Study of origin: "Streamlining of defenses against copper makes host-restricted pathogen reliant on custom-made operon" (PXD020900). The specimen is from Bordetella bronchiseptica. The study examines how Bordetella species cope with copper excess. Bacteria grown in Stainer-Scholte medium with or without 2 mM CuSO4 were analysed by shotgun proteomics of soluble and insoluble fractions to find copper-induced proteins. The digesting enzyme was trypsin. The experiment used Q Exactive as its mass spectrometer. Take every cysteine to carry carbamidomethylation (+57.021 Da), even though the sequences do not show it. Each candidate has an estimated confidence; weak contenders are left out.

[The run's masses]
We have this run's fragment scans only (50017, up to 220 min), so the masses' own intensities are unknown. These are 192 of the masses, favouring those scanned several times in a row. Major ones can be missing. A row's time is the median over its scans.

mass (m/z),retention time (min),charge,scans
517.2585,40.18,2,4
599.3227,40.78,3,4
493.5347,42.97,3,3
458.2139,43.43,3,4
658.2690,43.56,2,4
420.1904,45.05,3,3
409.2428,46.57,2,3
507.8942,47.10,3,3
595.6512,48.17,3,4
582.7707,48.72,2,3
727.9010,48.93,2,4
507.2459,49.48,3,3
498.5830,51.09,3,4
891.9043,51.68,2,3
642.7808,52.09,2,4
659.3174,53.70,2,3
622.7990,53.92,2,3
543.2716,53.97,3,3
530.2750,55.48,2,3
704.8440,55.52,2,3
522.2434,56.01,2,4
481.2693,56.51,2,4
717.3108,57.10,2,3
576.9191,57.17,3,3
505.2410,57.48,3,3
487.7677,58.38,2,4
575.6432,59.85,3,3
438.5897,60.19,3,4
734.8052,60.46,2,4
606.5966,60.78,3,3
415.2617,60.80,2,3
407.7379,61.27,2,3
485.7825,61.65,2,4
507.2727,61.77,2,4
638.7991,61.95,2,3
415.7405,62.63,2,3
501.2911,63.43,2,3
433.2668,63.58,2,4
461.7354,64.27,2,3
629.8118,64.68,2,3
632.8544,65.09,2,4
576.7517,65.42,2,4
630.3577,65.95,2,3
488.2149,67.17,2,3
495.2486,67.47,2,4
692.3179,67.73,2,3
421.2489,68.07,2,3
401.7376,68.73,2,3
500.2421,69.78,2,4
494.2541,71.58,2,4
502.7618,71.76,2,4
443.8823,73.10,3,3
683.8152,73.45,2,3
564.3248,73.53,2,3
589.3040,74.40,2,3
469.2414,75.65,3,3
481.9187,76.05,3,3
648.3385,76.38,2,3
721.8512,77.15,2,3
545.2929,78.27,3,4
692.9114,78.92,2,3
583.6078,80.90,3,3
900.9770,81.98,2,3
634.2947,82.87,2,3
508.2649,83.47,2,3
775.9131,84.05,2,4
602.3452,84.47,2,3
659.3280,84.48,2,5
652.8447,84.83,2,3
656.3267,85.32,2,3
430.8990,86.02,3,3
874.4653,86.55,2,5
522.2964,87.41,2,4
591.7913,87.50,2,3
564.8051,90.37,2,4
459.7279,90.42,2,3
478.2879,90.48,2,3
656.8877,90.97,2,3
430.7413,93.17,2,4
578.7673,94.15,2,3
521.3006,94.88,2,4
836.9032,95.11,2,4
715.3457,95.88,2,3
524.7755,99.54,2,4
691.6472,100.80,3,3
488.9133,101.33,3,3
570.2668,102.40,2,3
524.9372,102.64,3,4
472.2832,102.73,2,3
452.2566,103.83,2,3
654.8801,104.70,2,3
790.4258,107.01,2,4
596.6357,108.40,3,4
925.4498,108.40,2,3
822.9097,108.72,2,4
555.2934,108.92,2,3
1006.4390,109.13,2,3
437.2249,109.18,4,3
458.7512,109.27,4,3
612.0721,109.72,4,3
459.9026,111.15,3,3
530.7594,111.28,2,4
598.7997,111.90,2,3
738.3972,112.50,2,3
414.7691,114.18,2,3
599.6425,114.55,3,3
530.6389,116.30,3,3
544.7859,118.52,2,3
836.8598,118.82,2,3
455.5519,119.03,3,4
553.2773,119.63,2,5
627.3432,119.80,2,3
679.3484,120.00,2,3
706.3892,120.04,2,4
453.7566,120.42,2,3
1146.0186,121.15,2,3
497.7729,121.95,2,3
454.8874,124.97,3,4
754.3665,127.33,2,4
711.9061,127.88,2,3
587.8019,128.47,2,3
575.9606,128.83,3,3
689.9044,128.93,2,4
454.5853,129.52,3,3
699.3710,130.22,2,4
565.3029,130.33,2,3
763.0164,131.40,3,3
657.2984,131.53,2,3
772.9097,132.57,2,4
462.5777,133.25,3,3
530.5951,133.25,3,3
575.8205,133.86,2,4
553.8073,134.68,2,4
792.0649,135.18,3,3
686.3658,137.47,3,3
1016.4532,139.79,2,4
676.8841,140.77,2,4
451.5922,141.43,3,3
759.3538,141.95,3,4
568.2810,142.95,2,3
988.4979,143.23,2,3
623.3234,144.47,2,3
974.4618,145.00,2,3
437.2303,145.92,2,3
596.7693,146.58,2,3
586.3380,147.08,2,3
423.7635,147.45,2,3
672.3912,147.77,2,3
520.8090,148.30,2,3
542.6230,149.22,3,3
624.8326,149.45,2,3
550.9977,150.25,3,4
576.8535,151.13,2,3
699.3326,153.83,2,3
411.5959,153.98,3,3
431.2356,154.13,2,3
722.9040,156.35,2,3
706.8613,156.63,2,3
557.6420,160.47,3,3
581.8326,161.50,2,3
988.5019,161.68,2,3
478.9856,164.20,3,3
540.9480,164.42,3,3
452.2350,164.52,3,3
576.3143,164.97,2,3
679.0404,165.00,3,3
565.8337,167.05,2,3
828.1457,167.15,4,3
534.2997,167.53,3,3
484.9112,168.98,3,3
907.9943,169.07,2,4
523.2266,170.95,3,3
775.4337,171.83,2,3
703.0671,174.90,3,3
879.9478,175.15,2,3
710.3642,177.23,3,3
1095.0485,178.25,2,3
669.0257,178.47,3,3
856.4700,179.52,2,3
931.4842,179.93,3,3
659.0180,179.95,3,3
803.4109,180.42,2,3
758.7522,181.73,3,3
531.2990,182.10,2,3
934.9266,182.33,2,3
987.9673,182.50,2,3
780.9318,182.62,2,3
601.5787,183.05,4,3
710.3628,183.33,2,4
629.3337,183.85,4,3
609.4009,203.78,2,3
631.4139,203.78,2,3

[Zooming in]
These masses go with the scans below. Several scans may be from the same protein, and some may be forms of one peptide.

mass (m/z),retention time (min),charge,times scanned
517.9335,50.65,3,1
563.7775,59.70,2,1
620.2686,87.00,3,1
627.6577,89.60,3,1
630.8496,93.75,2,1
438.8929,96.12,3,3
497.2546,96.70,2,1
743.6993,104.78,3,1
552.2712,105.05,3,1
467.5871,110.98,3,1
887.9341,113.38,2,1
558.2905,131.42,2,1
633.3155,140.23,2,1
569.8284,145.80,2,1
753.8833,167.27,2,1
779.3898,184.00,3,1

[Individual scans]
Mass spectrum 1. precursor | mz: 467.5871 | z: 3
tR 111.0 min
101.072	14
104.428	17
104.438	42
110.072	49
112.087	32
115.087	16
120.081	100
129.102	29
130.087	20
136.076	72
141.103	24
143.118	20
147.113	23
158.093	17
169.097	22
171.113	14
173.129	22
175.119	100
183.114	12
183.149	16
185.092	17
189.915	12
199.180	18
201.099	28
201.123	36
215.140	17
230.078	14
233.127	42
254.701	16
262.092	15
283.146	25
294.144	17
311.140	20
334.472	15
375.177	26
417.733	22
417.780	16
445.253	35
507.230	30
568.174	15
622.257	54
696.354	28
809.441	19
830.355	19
Possible peptides:
1. APYFLLNHAQAR, favoured
Annotation:
101.072  imm. Q
110.072  imm. H
112.087  imm. R-NH3
120.081  imm. F
136.076  imm. Y
141.103  a2
158.093  y1-NH3
169.097  b2
175.119  y1
283.146  y5-NH3++
311.140  internal-YF
445.253  y4
696.354  y6
809.441  y7

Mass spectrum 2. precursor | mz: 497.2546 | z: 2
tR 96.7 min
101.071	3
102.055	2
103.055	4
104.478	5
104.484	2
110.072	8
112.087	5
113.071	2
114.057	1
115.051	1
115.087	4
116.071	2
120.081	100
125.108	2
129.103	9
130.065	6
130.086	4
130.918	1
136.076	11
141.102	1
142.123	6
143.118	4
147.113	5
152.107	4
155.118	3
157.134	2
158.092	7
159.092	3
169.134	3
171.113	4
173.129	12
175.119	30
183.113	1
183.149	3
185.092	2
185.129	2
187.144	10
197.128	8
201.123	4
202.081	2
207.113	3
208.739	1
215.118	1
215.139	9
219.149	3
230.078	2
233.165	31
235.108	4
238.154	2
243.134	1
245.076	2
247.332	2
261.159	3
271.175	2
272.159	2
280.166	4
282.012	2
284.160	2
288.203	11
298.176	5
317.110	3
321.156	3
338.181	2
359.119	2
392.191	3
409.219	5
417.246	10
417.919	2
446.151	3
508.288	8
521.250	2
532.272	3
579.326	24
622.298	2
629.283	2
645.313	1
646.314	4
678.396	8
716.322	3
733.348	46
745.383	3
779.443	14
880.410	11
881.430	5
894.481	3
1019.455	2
Possible peptides:
1. LFSNDELR, secure
Annotation:
102.055  imm. E
112.087  imm. R-NH3
120.081  imm. F
158.092  y1-NH3
175.119  y1
202.081  internal-SN
207.113  internal-FS-CO
230.078  internal-ND
233.165  a2
235.108  internal-FS
243.134  internal-EL
245.076  internal-DE
261.159  b2
271.175  y2-NH3
288.203  y2
317.110  internal-SND
359.119  internal-NDE
417.246  y3
446.151  internal-SNDE
532.272  y4
629.283  y5-NH3
646.314  y5
716.322  y6-NH3
733.348  y6
880.410  y7
Likely interfering peptide: LTTVAVAYR, charge 2, m/z 497.29; its peaks: b2 215.139, y2 338.181, y3 409.219, y4 508.288, y5 579.326, y6 678.396, y7 779.443

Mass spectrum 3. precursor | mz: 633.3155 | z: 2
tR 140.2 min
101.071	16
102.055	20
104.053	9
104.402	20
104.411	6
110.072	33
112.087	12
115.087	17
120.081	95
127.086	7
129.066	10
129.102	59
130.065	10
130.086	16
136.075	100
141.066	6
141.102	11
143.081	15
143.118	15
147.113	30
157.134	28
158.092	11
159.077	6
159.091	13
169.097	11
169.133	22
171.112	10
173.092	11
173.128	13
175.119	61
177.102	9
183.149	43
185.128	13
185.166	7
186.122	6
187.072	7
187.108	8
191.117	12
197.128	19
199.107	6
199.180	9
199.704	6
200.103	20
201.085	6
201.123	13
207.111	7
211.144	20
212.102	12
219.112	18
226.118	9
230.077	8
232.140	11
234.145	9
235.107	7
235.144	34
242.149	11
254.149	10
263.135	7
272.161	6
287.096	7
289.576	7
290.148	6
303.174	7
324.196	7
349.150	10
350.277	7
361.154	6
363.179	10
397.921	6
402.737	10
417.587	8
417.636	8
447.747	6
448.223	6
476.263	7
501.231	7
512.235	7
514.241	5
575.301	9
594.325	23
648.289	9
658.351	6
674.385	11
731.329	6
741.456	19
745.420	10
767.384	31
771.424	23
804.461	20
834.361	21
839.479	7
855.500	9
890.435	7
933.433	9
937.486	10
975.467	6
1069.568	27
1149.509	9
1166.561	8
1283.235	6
Possible peptides:
1. VDNGLYQLGMR, favoured
Annotation:
101.071  imm. Q
104.053  imm. M
112.087  imm. R-NH3
136.075  imm. Y
158.092  y1-NH3
175.119  y1
187.108  a2
363.179  y3
476.263  y4
767.384  y6
937.486  y8
1166.561  y10

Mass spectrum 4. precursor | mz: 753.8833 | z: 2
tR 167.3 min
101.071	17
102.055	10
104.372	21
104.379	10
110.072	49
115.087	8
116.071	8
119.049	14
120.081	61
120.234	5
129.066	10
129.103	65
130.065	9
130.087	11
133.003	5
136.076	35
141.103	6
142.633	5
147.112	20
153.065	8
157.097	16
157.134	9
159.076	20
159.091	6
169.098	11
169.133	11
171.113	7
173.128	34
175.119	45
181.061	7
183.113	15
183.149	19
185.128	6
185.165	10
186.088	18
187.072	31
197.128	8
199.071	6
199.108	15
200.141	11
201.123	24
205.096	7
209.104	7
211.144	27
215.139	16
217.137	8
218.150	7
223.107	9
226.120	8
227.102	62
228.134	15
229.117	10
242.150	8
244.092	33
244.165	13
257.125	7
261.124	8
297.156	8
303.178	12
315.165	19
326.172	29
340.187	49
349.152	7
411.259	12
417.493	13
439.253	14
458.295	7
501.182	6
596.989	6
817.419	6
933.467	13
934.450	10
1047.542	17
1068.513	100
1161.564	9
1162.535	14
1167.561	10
Possible peptides:
1. LPEVPTFAEQGYR, outside chance
Annotation:
101.071  imm. Q
102.055  imm. E
120.081  imm. F
136.076  imm. Y
175.119  y1
183.149  a2
211.144  b2
326.172  internal-PEV
340.187  b3
349.152  internal-QGY
411.259  a4
439.253  b4
1068.513  y9

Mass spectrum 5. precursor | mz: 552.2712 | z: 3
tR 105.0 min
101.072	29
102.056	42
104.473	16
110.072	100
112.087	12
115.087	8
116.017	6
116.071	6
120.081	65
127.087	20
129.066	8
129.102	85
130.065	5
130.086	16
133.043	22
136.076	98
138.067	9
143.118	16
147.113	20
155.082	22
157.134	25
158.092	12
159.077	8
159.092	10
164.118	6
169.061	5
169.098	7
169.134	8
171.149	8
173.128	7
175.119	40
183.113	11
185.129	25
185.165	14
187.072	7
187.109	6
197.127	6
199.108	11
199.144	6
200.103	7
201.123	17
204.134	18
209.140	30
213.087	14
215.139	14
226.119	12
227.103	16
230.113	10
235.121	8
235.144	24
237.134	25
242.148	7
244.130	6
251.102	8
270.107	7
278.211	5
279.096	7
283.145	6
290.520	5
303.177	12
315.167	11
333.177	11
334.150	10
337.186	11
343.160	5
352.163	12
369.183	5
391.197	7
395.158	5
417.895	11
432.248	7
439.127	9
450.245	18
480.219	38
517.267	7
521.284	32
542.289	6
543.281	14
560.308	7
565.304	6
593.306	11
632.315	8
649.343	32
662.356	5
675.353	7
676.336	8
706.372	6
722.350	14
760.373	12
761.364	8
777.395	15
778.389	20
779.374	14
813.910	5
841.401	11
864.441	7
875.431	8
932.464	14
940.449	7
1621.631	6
Possible peptides:
1. HVDQLEGPEQAFQR picked at isotope +1, secure
Annotation:
101.072  imm. Q
102.056  imm. E
110.072  imm. H
112.087  imm. R-NH3
120.081  imm. F
158.092  y1-NH3
175.119  y1
209.140  a2
237.134  b2
303.177  y2
334.150  b3-H2O
343.160  internal-VDQ
352.163  b3
450.245  y3
480.219  b4
521.284  y4
593.306  b5
632.315  y5-NH3
649.343  y5
722.350  b6
760.373  y6-H2O
761.364  b7-H2O
778.389  y6
779.374  b7
875.431  y7
932.464  y8

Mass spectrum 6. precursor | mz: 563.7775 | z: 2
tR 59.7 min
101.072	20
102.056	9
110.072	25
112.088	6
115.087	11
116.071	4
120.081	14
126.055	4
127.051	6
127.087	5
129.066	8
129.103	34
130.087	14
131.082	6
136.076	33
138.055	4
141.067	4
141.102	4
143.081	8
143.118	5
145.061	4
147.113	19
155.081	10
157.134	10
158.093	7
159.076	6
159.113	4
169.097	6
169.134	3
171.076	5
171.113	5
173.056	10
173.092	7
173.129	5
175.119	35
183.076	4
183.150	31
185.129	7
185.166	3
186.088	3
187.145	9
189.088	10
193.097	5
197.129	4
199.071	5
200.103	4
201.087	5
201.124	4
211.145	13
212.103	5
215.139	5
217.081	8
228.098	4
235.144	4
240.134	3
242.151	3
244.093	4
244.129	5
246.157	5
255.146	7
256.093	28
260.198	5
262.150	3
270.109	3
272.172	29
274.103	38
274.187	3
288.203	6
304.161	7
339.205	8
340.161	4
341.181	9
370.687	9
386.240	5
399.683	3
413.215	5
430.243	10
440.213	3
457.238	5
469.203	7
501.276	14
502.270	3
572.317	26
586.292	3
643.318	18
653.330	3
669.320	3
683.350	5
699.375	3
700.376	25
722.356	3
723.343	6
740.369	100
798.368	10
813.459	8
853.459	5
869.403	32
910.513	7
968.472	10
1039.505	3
Possible peptides:
1. GDTLPGGQEPR, secure
Annotation:
101.072  imm. Q
102.056  imm. E
112.088  imm. R-NH3
145.061  a2
158.093  y1-NH3
173.056  b2
175.119  y1
212.103  internal-PGG
255.146  y2-NH3
256.093  b3-H2O
272.172  y2
274.103  b3
340.161  internal-PGGQ
370.687  y7++
469.203  internal-PGGQE
586.292  y5
643.318  y6
722.356  y7-H2O
723.343  y7-NH3
740.369  y7
853.459  y8
Likely interfering peptide: SEPLQAAPASR, charge 2, m/z 563.80; its peaks: b2 217.081, y2 262.150, y4 430.243, y5 501.276, y6 572.317, y7 700.376, y8 813.459, y9 910.513

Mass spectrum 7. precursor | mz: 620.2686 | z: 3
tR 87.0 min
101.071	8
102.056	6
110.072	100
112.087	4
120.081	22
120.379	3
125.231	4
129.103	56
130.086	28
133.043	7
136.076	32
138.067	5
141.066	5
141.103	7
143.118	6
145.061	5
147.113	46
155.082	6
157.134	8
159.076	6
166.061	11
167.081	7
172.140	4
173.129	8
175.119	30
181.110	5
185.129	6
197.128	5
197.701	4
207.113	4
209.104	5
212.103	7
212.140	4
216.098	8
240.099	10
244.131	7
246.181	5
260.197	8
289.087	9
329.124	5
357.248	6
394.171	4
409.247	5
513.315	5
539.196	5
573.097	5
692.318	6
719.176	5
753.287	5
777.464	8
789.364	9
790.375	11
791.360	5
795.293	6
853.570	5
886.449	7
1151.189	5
Possible peptides: unknown

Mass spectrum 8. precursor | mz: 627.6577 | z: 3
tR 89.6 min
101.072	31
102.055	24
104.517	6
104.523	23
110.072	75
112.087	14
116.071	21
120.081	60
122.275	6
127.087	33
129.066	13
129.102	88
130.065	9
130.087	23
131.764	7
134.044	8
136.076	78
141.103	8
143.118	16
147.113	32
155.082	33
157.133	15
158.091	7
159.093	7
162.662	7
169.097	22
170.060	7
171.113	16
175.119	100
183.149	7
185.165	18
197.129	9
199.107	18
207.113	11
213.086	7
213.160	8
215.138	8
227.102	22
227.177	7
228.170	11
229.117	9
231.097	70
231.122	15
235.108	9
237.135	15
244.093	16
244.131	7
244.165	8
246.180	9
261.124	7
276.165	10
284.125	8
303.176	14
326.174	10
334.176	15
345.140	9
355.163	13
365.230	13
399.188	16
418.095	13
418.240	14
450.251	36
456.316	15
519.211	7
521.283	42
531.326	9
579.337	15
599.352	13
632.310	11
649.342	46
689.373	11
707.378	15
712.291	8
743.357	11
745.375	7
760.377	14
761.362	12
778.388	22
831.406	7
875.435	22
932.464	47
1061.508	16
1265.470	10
Possible peptides:
1. VKHVDQLEGPEQAFQR, secure
Annotation:
101.072  imm. Q
102.055  imm. E
110.072  imm. H
112.087  imm. R-NH3
120.081  imm. F
158.091  y1-NH3
175.119  y1
228.170  b2
284.125  internal-EGP
303.176  y2
355.163  internal-PEQ
365.230  b3
450.251  y3
521.283  y4
632.310  y5-NH3
649.342  y5
689.373  b6-H2O
707.378  b6
760.377  y6-H2O
761.362  y6-NH3
778.388  y6
875.435  y7
932.464  y8
1061.508  y9

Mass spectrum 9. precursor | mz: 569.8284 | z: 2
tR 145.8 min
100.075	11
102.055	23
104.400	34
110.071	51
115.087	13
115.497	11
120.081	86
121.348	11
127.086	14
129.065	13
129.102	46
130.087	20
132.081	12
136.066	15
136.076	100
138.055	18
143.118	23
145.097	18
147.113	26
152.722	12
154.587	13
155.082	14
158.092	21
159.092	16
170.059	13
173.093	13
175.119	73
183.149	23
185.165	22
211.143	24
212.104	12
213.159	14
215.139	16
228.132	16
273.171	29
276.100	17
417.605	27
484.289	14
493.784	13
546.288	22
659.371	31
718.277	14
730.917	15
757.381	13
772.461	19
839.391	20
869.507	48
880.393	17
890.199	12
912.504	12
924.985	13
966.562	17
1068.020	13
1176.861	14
Possible peptides:
1. ATPPLIELER, secure
Annotation:
102.055  imm. E
145.097  a2
155.082  b2-H2O
158.092  y1-NH3
173.093  b2
175.119  y1
546.288  y4
659.371  y5
772.461  y6
869.507  y7
966.562  y8

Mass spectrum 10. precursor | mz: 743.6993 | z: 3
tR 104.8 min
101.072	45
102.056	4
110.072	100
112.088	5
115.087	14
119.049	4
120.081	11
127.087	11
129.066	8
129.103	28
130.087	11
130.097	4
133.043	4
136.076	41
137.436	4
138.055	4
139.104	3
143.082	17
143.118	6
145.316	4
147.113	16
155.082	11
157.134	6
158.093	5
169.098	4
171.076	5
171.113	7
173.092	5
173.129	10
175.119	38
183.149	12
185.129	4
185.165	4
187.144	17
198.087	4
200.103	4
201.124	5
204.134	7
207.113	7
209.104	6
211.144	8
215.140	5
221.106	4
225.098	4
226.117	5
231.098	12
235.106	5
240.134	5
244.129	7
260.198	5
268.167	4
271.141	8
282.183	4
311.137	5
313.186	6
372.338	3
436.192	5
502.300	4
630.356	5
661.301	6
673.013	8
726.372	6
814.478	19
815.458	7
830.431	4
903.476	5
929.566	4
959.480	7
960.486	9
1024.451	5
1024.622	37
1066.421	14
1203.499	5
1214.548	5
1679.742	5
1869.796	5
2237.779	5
Possible peptides:
1. GPGSHSDDGAGQHPIAIQVIDR picked at isotope +2, probable
Annotation:
101.072  imm. Q
110.072  imm. H
112.088  imm. R-NH3
127.087  a2
155.082  b2
158.093  y1-NH3
175.119  y1
282.183  internal-PIA
313.186  internal-AIQ
436.192  b5
502.300  y4
630.356  y5
814.478  y7
960.486  b20-H2O++
1024.622  y9
1066.421  b12
1203.499  b13

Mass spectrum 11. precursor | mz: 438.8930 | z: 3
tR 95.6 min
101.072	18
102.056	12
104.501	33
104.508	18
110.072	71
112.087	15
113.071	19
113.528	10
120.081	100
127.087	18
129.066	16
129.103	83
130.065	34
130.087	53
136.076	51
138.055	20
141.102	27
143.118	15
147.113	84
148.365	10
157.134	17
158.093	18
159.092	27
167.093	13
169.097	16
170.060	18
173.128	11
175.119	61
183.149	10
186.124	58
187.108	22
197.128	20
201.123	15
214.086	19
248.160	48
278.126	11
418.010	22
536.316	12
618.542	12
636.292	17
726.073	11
Possible peptides: unknown

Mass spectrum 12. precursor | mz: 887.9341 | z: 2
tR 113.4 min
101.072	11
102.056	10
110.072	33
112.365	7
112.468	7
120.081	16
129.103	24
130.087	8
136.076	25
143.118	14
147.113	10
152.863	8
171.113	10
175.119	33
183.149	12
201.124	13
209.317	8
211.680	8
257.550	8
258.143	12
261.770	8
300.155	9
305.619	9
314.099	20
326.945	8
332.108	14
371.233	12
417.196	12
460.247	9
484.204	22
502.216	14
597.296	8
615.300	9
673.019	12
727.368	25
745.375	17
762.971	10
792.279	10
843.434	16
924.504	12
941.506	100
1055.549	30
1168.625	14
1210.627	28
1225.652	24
Possible peptides: unidentified

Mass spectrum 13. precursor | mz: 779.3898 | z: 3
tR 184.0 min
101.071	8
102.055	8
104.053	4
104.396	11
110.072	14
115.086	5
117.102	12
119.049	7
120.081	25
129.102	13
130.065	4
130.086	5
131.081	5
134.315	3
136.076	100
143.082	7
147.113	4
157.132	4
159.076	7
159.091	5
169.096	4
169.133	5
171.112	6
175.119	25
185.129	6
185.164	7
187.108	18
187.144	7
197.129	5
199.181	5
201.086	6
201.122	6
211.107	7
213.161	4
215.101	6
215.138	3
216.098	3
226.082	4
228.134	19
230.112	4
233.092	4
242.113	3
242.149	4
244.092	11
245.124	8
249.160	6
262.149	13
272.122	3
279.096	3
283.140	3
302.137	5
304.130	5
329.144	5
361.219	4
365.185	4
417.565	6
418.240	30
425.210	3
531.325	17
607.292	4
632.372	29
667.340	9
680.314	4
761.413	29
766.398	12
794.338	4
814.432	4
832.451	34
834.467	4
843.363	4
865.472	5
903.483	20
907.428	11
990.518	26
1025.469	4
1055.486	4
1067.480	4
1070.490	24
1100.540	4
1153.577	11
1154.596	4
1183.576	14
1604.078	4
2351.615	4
Possible peptides:
1. VQDEAGHGLYLYSAAETLGVSR, secure
Annotation:
101.071  imm. Q
102.055  imm. E
110.072  imm. H
115.086  internal-AA-CO
131.081  internal-SA-CO
136.076  imm. Y
143.082  internal-AA
159.076  internal-SA
169.096  internal-VS-H2O
171.112  internal-GL
175.119  y1
187.108  internal-VS
187.144  internal-TL-CO
197.129  internal-TL-H2O
201.086  internal-EA
211.107  b2-NH3
215.138  internal-TL
216.098  internal-QD-CO
228.134  b2
230.112  internal-SAA
244.092  internal-QD
245.124  y2-NH3
262.149  y2
272.122  internal-AAE
302.137  internal-AET
361.219  y3
418.240  y4
531.325  y5
632.372  y6
761.413  y7
794.338  b8
814.432  y8-H2O
832.451  y8
903.483  y9
907.428  b9
990.518  y10
1070.490  b10
1153.577  y11
1183.576  b11

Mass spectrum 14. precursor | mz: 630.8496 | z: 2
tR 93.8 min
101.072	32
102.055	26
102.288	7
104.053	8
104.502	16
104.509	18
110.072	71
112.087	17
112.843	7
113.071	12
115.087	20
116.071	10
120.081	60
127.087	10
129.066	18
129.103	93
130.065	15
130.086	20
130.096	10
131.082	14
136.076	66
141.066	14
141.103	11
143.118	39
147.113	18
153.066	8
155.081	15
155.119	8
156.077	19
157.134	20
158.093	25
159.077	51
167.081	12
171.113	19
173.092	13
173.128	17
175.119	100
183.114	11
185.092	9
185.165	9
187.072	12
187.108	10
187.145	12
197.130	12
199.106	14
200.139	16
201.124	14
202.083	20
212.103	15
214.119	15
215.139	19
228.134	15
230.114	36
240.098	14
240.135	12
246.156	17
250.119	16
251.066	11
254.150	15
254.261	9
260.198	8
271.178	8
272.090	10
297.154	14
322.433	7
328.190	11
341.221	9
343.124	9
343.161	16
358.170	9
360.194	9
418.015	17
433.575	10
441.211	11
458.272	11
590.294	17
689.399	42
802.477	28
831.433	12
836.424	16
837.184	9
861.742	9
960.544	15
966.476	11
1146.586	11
Possible peptides:
1. TGAAGTIGITATAR, secure
Annotation:
112.087  imm. R-NH3
131.082  a2
141.066  b2-H2O
158.093  y1-NH3
159.077  b2
175.119  y1
212.103  b3-H2O
230.114  b3
246.156  y2
358.170  b5
441.211  b6-H2O
689.399  y7
802.477  y8
960.544  y10

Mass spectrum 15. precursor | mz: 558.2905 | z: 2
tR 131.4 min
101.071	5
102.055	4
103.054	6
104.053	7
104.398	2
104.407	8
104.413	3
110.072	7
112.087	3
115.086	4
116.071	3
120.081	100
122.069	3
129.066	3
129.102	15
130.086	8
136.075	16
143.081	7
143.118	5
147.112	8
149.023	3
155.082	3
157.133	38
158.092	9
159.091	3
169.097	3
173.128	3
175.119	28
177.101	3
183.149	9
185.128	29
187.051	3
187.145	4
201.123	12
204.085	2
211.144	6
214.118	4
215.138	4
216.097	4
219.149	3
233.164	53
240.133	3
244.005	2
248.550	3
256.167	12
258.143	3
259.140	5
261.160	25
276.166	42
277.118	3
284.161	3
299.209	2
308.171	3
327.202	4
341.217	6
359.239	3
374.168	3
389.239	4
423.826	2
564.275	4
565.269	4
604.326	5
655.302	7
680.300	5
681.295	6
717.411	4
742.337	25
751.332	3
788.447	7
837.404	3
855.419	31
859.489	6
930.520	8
Possible peptides:
1. LFLSTYDTR, secure
Annotation:
112.087  imm. R-NH3
120.081  imm. F
136.075  imm. Y
158.092  y1-NH3
173.128  internal-LS-CO
175.119  y1
201.123  internal-LS
233.164  a2
259.140  y2-NH3
261.160  b2
276.166  y2
374.168  y3-NH3
655.302  y5
742.337  y6
837.404  y7-H2O
855.419  y7

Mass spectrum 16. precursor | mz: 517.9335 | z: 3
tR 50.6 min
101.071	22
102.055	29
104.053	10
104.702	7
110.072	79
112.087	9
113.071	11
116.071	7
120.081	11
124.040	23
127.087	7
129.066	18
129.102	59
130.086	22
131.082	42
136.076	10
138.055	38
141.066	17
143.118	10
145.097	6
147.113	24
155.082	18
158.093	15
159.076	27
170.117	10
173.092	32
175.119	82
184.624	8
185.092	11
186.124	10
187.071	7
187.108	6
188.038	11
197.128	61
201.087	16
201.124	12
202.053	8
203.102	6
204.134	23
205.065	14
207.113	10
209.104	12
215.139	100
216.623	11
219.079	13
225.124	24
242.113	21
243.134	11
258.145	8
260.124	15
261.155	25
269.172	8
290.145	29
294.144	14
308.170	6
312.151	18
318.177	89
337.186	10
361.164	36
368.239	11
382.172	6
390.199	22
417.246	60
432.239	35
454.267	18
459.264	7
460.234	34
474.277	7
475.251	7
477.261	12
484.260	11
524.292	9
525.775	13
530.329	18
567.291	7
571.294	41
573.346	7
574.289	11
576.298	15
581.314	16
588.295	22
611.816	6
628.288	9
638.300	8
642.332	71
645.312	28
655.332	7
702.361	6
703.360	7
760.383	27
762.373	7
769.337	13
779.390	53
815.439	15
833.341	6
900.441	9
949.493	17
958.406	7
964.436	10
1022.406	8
Possible peptides:
1. ELSATTGLHASTAHR, secure
Annotation:
102.055  a1
110.072  imm. H
112.087  imm. R-NH3
158.093  y1-NH3
175.119  y1
215.139  a2
225.124  b2-H2O
242.113  internal-SAT-H2O
243.134  b2
260.124  internal-SAT
308.170  internal-GLH
390.199  y7++
475.251  y9++
484.260  y4
525.775  y10++
567.291  y11-H2O++
571.294  y5
576.298  y11++
611.816  y12++
642.332  y6
655.332  y13++
703.360  y14-NH3++
779.390  y7
949.493  y9
Likely interfering peptide: RGM(+15.99)VQGM(+15.99)DDIVGGGK, charge 3, m/z 517.91; its peaks: y1 147.113, y2 204.134, y3 261.155, y4 318.177, b3 361.164, y5 417.246, b4 460.234, y6 530.329, b5 588.295, b6 645.312, y8 760.383, y10 964.436, b9 1022.406

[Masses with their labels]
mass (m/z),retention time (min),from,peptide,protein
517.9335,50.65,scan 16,ELSATTGLHASTAHR,"Transcriptional regulator, IclR family, C-terminal domain protein (A0ABR4RAP0)"
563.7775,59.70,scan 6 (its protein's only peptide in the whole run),GDTLPGGQEPR,Soluble aldose sugar dehydrogenase YliI (A0ABR4RK50) (rests on one peptide)
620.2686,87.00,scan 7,unassigned,-
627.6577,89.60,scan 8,VKHVDQLEGPEQAFQR,paaG
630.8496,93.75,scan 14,TGAAGTIGITATAR,Tripartite tricarboxylate transporter family receptor (A0ABR4R9L6)
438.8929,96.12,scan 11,unassigned,-
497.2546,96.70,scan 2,LFSNDELR,paaG
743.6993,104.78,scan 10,GPGSHSDDGAGQHPIAIQVIDR picked at isotope +2,"Transcriptional regulator, IclR family, C-terminal domain protein (A0ABR4RAP0)"
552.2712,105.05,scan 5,HVDQLEGPEQAFQR picked at isotope +1,paaG
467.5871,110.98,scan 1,APYFLLNHAQAR (uncertain),"HipA-like C-terminal domain protein (A0ABR4R7P6), if the peptide is right"
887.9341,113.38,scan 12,unassigned,-
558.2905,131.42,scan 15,LFLSTYDTR,"Transcriptional regulator, IclR family, C-terminal domain protein (A0ABR4RAP0)"
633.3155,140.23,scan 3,VDNGLYQLGMR (uncertain),"Transcriptional regulator, IclR family, C-terminal domain protein (A0ABR4RAP0), if the peptide is right"
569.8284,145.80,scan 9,ATPPLIELER,HipA-like C-terminal domain protein (A0ABR4R7P6)
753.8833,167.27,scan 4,LPEVPTFAEQGYR (only a guess),"Tripartite tricarboxylate transporter family receptor (A0ABR4R9L6), if the peptide is right"
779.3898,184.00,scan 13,VQDEAGHGLYLYSAAETLGVSR,paaG

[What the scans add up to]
- Scans 2, 5, 8 and 13: 4 peptides of Phenylacetate-CoA oxygenase, PaaG subunit (paaG, A0ABR4R9L9). These scans cover residues 13-28, 88-109 and 235-242 of its 329 residues.
- Scans 10, 15 and 16: 3 peptides of Transcriptional regulator, IclR family, C-terminal domain protein (L490_3796, A0ABR4RAP0). These scans cover residues 11-32, 51-65 and 165-173 of its 282 residues. Scan 3 may belong here too.